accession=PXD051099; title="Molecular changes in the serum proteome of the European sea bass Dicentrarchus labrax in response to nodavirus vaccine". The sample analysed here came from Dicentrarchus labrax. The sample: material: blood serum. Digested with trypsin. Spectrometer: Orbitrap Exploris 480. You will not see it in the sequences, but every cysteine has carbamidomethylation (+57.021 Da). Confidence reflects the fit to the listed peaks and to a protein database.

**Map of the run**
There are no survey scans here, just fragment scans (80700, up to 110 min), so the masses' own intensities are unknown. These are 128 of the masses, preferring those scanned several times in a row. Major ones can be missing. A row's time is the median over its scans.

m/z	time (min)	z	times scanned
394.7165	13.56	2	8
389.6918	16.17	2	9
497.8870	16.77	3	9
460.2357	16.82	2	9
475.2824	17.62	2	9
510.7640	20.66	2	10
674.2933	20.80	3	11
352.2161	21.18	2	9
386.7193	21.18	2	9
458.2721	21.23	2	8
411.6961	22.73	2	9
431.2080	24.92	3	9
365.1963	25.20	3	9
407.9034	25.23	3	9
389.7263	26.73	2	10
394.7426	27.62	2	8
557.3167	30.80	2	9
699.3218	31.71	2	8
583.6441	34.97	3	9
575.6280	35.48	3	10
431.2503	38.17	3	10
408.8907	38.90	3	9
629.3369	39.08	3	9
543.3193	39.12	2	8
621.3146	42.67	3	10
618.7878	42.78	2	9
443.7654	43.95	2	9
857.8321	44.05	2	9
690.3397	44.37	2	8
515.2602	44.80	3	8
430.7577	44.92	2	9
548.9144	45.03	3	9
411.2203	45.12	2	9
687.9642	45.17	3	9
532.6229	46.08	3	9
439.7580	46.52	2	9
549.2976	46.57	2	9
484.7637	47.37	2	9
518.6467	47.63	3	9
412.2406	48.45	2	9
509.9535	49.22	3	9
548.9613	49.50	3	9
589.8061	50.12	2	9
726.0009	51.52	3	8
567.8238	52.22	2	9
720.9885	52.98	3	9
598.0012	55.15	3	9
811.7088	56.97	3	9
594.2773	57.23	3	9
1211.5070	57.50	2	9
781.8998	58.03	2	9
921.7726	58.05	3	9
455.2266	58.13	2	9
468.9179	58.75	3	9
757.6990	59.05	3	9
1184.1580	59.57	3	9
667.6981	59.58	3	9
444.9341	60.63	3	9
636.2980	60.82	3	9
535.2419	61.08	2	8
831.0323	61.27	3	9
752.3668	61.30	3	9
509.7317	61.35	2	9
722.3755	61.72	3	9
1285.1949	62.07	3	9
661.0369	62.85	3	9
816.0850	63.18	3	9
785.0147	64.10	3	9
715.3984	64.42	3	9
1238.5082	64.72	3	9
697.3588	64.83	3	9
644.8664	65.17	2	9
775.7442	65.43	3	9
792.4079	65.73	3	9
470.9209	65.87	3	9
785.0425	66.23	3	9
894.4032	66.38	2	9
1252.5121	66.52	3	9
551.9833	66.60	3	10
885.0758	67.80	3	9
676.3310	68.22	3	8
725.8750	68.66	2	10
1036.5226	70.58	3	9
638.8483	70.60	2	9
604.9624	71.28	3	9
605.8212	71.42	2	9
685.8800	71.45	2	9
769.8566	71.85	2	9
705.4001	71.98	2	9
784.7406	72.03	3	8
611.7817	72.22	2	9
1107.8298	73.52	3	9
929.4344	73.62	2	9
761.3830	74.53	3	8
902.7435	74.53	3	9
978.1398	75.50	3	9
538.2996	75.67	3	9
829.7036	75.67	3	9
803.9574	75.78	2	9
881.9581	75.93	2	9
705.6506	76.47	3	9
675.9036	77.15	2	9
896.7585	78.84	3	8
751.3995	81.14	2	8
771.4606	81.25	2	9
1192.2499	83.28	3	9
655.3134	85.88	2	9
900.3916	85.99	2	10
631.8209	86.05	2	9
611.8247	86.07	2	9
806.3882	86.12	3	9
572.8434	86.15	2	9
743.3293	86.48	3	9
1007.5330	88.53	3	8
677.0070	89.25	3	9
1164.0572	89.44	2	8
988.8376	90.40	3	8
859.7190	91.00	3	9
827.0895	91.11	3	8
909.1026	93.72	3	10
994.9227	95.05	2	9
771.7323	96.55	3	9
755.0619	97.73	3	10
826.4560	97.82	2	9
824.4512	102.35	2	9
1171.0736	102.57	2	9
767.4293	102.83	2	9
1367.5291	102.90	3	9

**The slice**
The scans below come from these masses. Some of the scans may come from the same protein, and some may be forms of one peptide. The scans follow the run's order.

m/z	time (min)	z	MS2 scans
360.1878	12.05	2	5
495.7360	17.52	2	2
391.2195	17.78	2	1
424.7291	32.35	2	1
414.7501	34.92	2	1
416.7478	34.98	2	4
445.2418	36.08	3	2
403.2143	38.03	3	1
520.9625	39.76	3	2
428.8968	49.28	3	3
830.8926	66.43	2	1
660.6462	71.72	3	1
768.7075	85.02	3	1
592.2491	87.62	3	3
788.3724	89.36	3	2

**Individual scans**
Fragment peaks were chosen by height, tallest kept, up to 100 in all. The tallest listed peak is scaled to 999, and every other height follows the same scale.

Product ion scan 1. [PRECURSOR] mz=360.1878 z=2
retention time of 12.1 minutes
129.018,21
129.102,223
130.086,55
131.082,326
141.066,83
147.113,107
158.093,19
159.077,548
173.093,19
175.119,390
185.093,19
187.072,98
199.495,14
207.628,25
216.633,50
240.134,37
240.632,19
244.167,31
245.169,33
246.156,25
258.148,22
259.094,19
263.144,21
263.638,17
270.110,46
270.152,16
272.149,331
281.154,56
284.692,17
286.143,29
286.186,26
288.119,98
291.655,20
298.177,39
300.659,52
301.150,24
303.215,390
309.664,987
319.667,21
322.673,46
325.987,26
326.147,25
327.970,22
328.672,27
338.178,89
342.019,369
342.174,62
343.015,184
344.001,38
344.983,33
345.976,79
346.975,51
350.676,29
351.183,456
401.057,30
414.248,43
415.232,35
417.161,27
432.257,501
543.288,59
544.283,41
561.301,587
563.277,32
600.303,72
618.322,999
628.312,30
Candidates, best first:
1. TGESVAR: 60%
2. anything else: 40%
Annotation: 618.322: y6, 309.664: y6^2+, 561.301: y5, 159.077: b2, 432.257: y4, 351.183: precursor-H2O^2+, 175.119: y1, 272.149: y5-H2O^2+, 131.082: a2, 187.072: GE internal, 288.119: b3, 141.066: b2-H2O, 543.288: y5-H2O, 281.154: y5^2+, 300.659: y6-H2O^2+, 216.633: y4^2+, 270.110: b3-H2O, 414.248: y4-H2O, 240.134: SVA-H2O internal, 415.232: y4-NH3, 246.156: y2, 207.628: y4-H2O^2+, 301.150: y6-NH3^2+, 258.148: SVA internal, 158.093: y1-NH3

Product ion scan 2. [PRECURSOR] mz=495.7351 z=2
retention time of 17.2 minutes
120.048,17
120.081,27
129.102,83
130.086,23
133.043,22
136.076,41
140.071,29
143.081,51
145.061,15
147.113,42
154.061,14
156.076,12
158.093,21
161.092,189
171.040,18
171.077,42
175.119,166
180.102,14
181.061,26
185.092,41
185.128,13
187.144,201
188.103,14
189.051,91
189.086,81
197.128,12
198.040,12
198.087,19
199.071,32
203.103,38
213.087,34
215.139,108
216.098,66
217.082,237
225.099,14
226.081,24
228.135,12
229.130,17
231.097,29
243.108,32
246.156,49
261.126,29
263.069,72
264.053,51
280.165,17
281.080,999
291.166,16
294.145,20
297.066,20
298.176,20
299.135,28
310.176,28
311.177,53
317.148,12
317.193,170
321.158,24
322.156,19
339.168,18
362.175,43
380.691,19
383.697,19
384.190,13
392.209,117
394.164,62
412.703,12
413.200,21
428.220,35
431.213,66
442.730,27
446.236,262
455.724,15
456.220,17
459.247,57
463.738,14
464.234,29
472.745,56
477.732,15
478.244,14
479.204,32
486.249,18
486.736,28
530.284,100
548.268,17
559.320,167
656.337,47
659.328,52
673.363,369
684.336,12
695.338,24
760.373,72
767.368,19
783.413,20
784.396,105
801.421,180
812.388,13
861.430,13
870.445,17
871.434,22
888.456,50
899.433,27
Candidates, best first:
1. ETTEAFHR: 90%
Annotation: 175.119: y1, 530.284: y4, 760.373: y6, 431.213: y7^2+, 459.247: y3, 659.328: y5, 203.103: a2, 213.087: b2-H2O, 231.097: b2, 486.736: precursor-H2O^2+, 120.081: imm. F, 321.158: y5-H2O^2+, 158.093: y1-NH3, 380.691: y6^2+, 861.430: y7
Probable second peptide in the scan: TSQNLEAAR, charge 2, m/z 495.25; its peaks: 189.086: b2, 246.156: y2, 317.148: b3, 317.193: y3, 446.236: y4, 559.320: y5, 673.363: y6, 801.421: y7, 888.456: y8

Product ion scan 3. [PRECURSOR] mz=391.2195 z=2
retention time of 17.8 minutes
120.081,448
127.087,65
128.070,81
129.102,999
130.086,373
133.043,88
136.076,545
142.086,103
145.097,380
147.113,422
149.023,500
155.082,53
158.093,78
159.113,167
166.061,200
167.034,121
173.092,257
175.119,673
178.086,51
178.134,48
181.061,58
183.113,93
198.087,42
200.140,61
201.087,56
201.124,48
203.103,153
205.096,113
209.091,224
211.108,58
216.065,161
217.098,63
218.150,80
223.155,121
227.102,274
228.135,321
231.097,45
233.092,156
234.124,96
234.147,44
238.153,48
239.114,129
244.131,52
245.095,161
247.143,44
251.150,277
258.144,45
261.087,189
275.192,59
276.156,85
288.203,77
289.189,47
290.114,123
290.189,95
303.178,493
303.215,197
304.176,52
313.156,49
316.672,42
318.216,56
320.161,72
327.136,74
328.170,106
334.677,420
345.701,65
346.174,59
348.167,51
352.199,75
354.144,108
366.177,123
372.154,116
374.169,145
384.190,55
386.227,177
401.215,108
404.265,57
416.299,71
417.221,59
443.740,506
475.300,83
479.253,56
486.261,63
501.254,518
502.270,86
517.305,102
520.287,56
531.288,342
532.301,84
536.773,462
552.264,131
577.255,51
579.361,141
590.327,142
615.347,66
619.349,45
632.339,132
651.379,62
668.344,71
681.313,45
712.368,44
Candidates, best first: no confident match

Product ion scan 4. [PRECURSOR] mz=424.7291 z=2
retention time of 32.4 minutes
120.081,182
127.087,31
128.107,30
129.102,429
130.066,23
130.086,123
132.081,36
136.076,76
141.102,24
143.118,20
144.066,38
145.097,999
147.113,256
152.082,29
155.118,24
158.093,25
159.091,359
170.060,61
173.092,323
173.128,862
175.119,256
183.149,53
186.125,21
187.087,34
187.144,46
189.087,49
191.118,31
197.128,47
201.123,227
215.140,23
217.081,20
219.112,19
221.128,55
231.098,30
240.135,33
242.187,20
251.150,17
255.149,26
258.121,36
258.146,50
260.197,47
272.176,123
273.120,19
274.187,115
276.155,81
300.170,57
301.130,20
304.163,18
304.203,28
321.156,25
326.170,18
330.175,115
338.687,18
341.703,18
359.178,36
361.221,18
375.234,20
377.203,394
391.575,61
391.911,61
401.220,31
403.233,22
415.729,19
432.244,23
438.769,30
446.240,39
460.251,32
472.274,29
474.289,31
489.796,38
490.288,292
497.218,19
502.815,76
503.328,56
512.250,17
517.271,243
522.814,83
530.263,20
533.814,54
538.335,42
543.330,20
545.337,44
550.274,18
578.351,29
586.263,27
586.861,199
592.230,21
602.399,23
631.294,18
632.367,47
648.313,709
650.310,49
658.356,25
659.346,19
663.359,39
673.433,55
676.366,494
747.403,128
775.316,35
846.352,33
Candidates, best first:
1. TAWITEK: 95%
Annotation: 145.097: a2, 676.366: y5, 129.102: y1-H2O, 377.203: y3, 159.091: imm. W, 173.092: b2, 490.288: y4, 147.113: y1, 747.403: y6, 130.086: y1-NH3, 330.175: y5-NH3^2+, 276.155: y2, 258.146: y2-H2O, 401.220: WIT internal, 472.274: y4-H2O, 658.356: y5-H2O, 530.263: WITE internal, 659.346: y5-NH3, 338.687: y5^2+

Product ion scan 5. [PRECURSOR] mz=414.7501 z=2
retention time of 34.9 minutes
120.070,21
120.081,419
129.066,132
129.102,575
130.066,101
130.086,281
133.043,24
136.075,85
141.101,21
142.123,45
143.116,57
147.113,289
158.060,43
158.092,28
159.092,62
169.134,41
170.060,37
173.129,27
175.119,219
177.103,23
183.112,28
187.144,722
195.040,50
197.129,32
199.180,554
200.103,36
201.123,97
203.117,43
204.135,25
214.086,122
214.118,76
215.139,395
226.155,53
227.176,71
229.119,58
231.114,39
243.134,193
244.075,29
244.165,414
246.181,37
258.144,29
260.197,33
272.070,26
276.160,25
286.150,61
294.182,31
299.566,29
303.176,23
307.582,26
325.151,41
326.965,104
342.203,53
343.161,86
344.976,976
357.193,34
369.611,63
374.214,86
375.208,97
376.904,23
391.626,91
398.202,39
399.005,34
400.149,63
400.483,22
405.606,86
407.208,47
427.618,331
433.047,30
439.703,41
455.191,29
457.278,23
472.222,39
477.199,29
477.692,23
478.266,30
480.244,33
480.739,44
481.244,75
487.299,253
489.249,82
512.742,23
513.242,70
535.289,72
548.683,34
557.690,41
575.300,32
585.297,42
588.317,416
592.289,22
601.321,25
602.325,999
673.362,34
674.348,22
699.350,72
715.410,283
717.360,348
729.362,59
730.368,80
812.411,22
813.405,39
Candidates, best first:
1. IIDLAQR: 99%
Annotation: 602.325: y5, 199.180: a2, 715.410: y6, 487.299: y4, 175.119: y1, 374.214: y3, 227.176: b2, 286.150: y2-NH3, 342.203: b3, 585.297: y5-NH3, 158.092: y1-NH3, 303.176: y2
Probable second peptide in the scan: LEVNMPK, charge 2, m/z 415.73; its peaks: 147.113: y1, 243.134: b2, 244.165: y2, 375.208: y3, 489.249: y4, 588.317: y5, 717.360: y6

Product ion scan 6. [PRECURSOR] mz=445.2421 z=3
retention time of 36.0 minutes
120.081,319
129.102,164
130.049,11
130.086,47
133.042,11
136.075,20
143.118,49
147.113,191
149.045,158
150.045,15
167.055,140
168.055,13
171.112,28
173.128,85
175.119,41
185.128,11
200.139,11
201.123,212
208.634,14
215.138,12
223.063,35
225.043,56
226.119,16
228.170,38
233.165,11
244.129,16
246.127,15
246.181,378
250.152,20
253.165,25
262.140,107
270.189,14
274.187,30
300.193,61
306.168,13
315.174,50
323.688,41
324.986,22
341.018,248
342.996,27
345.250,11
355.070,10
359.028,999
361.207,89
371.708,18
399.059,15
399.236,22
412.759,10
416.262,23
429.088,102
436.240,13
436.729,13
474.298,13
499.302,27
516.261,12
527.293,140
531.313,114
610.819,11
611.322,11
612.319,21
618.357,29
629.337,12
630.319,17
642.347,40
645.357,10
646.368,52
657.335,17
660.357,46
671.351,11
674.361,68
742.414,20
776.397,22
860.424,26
Candidates, best first:
1. IREQFEGIVDK: 99%
Annotation: 120.081: imm. F, 147.113: y1, 129.102: y1-H2O, 527.293: b4, 531.313: y5, 262.140: y2, 361.207: y3, 674.361: b5, 646.368: a5, 130.086: y1-NH3, 660.357: y6, 642.347: y6-H2O, 499.302: a4, 860.424: b7, 253.165: b2-NH3, 399.236: b3, 657.335: b5-NH3, 244.129: y2-H2O, 270.189: b2, 611.322: y10^2+ 13C, 610.819: y10^2+

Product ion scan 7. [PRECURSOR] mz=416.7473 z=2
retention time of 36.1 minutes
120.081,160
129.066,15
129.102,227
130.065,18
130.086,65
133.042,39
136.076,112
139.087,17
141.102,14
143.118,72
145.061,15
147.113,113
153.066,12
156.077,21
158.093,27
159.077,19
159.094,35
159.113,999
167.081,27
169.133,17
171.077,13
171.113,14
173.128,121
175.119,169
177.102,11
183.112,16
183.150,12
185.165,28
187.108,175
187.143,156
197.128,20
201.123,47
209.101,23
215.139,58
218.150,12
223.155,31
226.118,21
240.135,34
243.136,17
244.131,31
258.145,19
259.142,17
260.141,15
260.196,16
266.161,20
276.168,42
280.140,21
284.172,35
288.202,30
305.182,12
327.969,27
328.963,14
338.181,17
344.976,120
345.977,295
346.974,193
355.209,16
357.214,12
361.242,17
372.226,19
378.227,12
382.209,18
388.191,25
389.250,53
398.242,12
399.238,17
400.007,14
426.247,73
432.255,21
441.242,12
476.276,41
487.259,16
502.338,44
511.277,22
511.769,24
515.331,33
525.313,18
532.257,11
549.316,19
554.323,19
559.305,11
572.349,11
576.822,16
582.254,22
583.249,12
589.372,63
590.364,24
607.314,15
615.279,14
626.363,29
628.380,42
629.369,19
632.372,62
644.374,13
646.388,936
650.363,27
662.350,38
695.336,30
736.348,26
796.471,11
Candidates, best first:
1. SVGSLLTR: 50%
2. SVGSILTR: 50%
I/L variants: identical fragment masses.
Annotation (best match): 159.113: a2, 646.388: y6, 187.108: b2, 175.119: y1, 187.143: LT-CO internal, 173.128: SL-CO internal, 589.372: y5, 215.139: LT internal, 389.250: y3, 201.123: SL internal, 502.338: y4, 628.380: y6-H2O, 276.168: y2, 240.135: GSL-H2O internal, 244.131: b3, 158.093: y1-NH3, 226.118: b3-H2O, 197.128: LT-H2O internal, 258.145: GSL internal, 629.369: y6-NH3, 372.226: y3-NH3, 259.142: y2-NH3, 183.112: SL-H2O internal, 145.061: GS internal, 572.349: y5-NH3
Probable second peptide in the scan: KLDSYEVQLR, charge 3, m/z 417.56; its peaks: 288.202: y2, 357.214: b3, 515.331: y4, 607.314: b5, 644.374: y5

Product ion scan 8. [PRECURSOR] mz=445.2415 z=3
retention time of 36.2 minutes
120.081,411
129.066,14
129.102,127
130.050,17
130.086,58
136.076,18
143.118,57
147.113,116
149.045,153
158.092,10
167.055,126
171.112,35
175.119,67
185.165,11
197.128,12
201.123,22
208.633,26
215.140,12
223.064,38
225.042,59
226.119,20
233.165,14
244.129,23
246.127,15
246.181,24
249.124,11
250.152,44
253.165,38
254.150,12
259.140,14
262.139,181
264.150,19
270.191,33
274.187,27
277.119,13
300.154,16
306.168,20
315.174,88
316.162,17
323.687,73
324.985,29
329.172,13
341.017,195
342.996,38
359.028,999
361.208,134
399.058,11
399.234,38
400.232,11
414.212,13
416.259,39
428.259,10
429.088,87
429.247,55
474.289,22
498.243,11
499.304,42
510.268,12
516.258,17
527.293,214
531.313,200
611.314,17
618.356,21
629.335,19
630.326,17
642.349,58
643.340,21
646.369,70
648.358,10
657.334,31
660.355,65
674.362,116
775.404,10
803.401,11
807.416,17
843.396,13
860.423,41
Same precursor as scan 6 and at about the same time. The peaks in common include scan 6's b4, b5, b7, y1, y2, y3, y5 and y6.
Candidates, best first:
1. IREQFEGIVDK: 99%
Annotation: 120.081: imm. F, 527.293: b4, 531.313: y5, 262.139: y2, 361.208: y3, 129.102: y1-H2O, 147.113: y1, 674.362: b5, 646.369: a5, 660.355: y6, 642.349: y6-H2O, 130.086: y1-NH3, 860.423: b7, 399.234: b3, 253.165: b2-NH3, 270.191: b2, 657.334: b5-NH3, 244.129: y2-H2O, 474.289: y4, 264.150: b4^2+, 807.416: y7, 300.154: EGI internal, 329.172: b5-NH3^2+, 843.396: b7-NH3, 414.212: REQ internal, 510.268: b4-NH3, 803.401: b6, 775.404: a6

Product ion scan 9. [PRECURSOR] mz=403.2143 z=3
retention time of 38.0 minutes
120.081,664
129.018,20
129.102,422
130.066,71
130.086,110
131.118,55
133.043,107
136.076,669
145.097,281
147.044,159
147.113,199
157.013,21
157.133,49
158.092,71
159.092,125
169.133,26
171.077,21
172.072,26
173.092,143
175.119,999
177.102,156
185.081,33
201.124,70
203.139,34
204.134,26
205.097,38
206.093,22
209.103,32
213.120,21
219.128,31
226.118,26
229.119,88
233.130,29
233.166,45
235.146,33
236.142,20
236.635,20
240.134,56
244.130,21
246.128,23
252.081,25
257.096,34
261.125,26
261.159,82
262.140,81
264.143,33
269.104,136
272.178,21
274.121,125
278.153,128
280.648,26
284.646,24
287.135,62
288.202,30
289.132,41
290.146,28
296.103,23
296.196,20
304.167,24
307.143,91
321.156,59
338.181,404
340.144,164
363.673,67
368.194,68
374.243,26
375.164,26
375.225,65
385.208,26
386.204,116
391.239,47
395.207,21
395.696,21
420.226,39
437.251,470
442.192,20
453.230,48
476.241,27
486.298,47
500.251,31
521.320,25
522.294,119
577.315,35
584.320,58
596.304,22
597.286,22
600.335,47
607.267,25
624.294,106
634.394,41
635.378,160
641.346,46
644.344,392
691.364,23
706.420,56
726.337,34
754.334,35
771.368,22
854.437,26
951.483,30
Candidates, best first:
1. QKPYNWIMK: 95%
Annotation: 136.076: imm. Y, 120.081: b2-H2O^2+, 129.102: y1-H2O, 147.113: y1, 278.153: y2, 159.092: imm. W, 130.086: y1-NH3, 240.134: b2-NH3, 391.239: y3, 577.315: y4, 500.251: b4-NH3, 951.483: y7, 476.241: y7^2+, 854.437: y6, 261.125: y2-NH3, 280.648: y4-NH3^2+, 691.364: y5
Probable second peptide in the scan: MHAINGFVYR, charge 3, m/z 403.21; its peaks: 175.119: y1, 338.181: y2, 340.144: b3, 437.251: y3, 453.230: b4, 584.320: y4, 624.294: b6, 641.346: y5, 771.368: b7

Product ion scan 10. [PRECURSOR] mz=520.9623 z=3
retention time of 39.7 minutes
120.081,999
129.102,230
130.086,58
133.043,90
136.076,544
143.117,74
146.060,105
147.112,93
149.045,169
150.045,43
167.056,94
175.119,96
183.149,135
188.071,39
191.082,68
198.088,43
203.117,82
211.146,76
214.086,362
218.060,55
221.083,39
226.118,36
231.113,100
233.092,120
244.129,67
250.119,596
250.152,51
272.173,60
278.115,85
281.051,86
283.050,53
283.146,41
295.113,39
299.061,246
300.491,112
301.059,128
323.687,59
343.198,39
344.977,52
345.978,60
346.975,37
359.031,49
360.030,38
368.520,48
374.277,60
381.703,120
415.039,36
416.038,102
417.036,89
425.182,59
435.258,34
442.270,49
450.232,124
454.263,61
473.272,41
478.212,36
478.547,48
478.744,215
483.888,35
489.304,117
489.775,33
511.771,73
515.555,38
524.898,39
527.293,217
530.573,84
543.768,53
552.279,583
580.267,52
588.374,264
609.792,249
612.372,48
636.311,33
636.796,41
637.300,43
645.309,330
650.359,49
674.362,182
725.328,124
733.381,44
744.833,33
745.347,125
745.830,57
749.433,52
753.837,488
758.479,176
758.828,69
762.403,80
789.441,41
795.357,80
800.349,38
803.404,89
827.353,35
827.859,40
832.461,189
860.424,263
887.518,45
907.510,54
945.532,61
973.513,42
Relative to scan 6, this peptide measures about 227.16 Da heavier. Shared peaks include scan 6's b4, b5, b7 and y1. Shifted by that mass: that scan's y2 to 489.304 (y4 here), y3 to 588.374 (y5 here), y5 to 758.479 (y7 here), y6 to 887.518 (y8 here).
Candidates, best first:
1. IREQFEGIVDKVK: 99%
Annotation: 120.081: imm. F, 588.374: y5, 860.424: b7, 129.102: y1-H2O, 527.293: b4, 478.744: b8-NH3^2+, 674.362: b5, 758.479: y7, 489.304: y4, 147.112: y1, 803.404: b6, 374.277: y3, 130.086: y1-NH3, 442.270: VDKV internal, 887.518: y8, 973.513: b8, 343.198: VDK internal, 435.258: y8-H2O^2+

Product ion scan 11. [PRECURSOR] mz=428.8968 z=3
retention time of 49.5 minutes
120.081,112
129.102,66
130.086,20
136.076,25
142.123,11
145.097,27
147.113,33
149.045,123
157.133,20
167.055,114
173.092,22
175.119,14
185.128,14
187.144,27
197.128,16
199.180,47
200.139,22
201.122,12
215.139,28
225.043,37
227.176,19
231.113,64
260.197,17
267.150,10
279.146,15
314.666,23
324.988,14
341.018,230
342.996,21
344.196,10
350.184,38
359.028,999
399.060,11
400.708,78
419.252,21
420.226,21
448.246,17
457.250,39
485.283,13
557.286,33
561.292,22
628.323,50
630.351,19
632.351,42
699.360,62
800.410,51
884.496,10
Candidates, best first:
1. LNGSITSPGWPR: 30%
2. anything else: 70%
Annotation: 400.708: y7^2+, 699.360: y6, 800.410: y7, 457.250: y8^2+, 350.184: y6^2+, 200.139: a2, 448.246: y8-H2O^2+, 175.119: y1

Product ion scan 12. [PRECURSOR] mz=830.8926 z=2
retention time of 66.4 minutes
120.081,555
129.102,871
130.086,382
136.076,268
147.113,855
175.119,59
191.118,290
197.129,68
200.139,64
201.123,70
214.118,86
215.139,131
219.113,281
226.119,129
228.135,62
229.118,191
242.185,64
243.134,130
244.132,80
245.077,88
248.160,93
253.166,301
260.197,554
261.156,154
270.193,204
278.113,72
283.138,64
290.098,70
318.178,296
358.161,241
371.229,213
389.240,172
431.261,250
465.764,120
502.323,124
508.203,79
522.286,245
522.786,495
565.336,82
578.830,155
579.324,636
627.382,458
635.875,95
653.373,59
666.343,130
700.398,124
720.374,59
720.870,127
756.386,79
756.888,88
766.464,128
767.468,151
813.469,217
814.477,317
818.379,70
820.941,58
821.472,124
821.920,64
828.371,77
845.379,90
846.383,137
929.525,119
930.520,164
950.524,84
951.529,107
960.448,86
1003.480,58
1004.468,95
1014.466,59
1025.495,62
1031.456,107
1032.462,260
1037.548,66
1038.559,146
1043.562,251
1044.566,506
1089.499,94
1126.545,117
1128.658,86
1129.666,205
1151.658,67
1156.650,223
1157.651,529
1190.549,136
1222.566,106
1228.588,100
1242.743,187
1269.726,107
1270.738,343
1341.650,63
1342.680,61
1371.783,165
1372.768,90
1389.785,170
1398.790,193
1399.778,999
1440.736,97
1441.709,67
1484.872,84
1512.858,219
Candidates, best first:
1. IDELTEM[Oxidation]FSPYATK: 99%
Annotation: 129.102: y1-H2O, 147.113: y1, 120.081: imm. F, 130.086: y1-NH3, 136.076: imm. Y, 358.161: b3, 229.118: b2, 1190.549: y10, 666.343: y6, 1126.545: y10-CH4SO, 1089.499: y9, 248.160: y2, 960.448: y8, 201.123: a2, 1025.495: y9-CH4SO
Probable second peptide in the scan: LRPASQLYNIIEIK, charge 2, m/z 829.49; its peaks: 260.197: y2, 270.193: b2, 389.240: y3, 502.323: y4, 653.373: b6, 929.525: b8, 1043.562: b9, 1156.650: b10, 1269.726: b11

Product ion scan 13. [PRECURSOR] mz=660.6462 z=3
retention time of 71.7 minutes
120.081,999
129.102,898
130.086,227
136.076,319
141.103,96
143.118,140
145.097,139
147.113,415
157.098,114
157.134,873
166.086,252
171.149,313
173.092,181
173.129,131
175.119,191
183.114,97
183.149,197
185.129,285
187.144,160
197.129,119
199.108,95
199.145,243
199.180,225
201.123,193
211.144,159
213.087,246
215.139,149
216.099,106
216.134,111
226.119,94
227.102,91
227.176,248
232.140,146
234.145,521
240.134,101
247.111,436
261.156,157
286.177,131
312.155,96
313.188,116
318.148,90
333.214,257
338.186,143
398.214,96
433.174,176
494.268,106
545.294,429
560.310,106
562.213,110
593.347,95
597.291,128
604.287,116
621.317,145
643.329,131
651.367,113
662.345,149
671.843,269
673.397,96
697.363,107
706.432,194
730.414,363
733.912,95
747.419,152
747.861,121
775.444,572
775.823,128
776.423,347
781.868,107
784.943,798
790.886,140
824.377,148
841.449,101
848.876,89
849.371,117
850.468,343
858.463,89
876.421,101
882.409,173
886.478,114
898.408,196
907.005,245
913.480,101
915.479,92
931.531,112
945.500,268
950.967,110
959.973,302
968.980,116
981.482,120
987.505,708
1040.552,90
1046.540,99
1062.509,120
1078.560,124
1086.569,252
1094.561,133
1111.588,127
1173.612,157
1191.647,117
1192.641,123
Candidates, best first: no confident match

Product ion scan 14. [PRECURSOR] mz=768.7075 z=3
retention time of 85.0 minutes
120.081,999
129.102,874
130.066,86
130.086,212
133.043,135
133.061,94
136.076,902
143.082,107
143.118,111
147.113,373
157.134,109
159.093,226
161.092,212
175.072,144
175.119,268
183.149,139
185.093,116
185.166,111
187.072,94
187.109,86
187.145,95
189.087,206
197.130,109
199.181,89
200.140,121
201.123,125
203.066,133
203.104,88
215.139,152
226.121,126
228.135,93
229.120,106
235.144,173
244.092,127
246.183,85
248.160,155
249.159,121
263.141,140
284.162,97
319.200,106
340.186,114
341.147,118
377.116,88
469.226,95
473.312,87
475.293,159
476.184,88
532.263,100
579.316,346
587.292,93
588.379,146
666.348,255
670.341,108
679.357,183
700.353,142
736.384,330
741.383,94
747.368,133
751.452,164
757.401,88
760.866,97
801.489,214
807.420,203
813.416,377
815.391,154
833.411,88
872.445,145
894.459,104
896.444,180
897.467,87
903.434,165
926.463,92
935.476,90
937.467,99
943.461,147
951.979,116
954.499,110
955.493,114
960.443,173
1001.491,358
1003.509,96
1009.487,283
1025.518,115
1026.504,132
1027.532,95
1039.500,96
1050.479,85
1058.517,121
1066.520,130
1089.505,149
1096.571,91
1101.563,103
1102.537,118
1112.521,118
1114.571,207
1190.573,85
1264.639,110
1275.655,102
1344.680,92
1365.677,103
Compared with scan 12, the neutral mass is about 643.33 Da heavier. Shared peaks include scan 12's y1, y2, y6, y8 and y9. Moved by the same mass: that scan's b2 to 872.445 (b8 here), b3 to 1001.491 (b9 here).
Candidates, best first:
1. TSLEGRIDELTEM[Oxidation]FSPYATK: 99%
Annotation: 120.081: imm. F, 136.076: imm. Y, 129.102: y1-H2O, 813.416: y7, 147.113: y1, 1001.491: b9, 579.316: y5, 666.348: y6, 130.086: y1-NH3, 161.092: a2, 1114.571: b10, 189.087: b2, 960.443: y8, 903.434: b16-NH3^2+, 248.160: y2, 1089.505: y9, 872.445: b8, 1058.517: y18^2+, 319.200: y3, 937.467: y16^2+, 284.162: b3-H2O, 1344.680: b12, 1096.571: b10-H2O

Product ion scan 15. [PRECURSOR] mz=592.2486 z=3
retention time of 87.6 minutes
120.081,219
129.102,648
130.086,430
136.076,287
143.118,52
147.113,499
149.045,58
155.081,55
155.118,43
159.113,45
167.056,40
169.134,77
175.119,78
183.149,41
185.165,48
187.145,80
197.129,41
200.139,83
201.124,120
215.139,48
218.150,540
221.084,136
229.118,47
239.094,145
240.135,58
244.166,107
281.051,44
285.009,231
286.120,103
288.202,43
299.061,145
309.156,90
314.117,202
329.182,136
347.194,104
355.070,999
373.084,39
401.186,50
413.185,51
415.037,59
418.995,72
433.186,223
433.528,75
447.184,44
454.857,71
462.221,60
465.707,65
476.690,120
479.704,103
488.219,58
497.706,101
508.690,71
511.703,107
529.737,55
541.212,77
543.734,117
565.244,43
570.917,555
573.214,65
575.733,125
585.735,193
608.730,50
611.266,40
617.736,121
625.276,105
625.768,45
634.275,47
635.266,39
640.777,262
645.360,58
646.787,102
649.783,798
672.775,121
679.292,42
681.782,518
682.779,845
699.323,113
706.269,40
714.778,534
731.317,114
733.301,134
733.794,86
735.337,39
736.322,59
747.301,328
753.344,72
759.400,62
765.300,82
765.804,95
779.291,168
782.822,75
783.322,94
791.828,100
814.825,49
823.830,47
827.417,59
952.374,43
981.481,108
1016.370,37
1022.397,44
Candidates, best first: no reliable match

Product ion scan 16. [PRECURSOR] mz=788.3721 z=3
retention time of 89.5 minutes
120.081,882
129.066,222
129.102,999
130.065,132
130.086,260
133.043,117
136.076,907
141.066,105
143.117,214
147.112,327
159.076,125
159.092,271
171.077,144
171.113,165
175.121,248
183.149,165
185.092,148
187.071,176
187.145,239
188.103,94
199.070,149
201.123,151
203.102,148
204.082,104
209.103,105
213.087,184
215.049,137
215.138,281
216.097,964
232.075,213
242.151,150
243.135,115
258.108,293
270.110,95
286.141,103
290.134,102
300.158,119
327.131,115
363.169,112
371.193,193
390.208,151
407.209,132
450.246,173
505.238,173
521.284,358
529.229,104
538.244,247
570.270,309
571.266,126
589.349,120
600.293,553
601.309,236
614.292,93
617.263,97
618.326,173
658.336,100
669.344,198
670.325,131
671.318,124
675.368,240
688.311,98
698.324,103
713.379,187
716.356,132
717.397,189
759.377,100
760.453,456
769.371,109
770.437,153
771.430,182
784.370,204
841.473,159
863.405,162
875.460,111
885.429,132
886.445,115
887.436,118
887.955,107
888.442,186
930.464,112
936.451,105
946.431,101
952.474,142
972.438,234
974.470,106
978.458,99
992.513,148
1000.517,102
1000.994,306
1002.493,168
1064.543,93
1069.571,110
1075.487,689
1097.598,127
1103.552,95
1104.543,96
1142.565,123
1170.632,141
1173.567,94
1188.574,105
Candidates, best first: unknown

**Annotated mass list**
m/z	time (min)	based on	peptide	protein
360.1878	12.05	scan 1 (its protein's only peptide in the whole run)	TGESVAR (uncertain)	Ig-like domain-containing protein (A0A8P4KI28), if the peptide is right (rests on one peptide)
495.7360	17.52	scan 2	ETTEAFHR	ctbs
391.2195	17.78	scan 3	unknown	-
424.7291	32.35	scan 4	TAWITEK	ctbs
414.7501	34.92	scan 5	IIDLAQR	bmp1a
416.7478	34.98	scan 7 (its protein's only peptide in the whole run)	SVGSLLTR (I or L uncertain)	Neuropilin (A0A8C4HSJ4) (rests on one peptide)
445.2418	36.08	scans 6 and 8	IREQFEGIVDK	Apolipoprotein Eb (A0A8C4DAF8)
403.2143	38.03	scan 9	QKPYNWIMK	ctbs
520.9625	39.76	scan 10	IREQFEGIVDKVK	Apolipoprotein Eb (A0A8C4DAF8)
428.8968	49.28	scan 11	LNGSITSPGWPR (only a guess)	bmp1a, if the peptide is right
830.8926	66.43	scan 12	IDELTEM[Oxidation]FSPYATK	Apolipoprotein Eb (A0A8C4DAF8)
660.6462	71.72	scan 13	unknown	-
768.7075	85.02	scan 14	TSLEGRIDELTEM[Oxidation]FSPYATK	Apolipoprotein Eb (A0A8C4DAF8)
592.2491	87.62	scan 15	unknown	-
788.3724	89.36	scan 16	unknown	-

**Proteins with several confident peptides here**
- Scans 2, 4 and 9: 3 peptides of Di-N-acetylchitobiase (ctbs, A0A8C4NX33). These scans cover residues 99-105, 141-148 and 267-275 of its 360 residues.
- Scans 6, 8, 10, 12 and 14: 4 peptides of Apolipoprotein Eb (A0A8C4DAF8). These scans cover residues 239-271 of its 276 residues.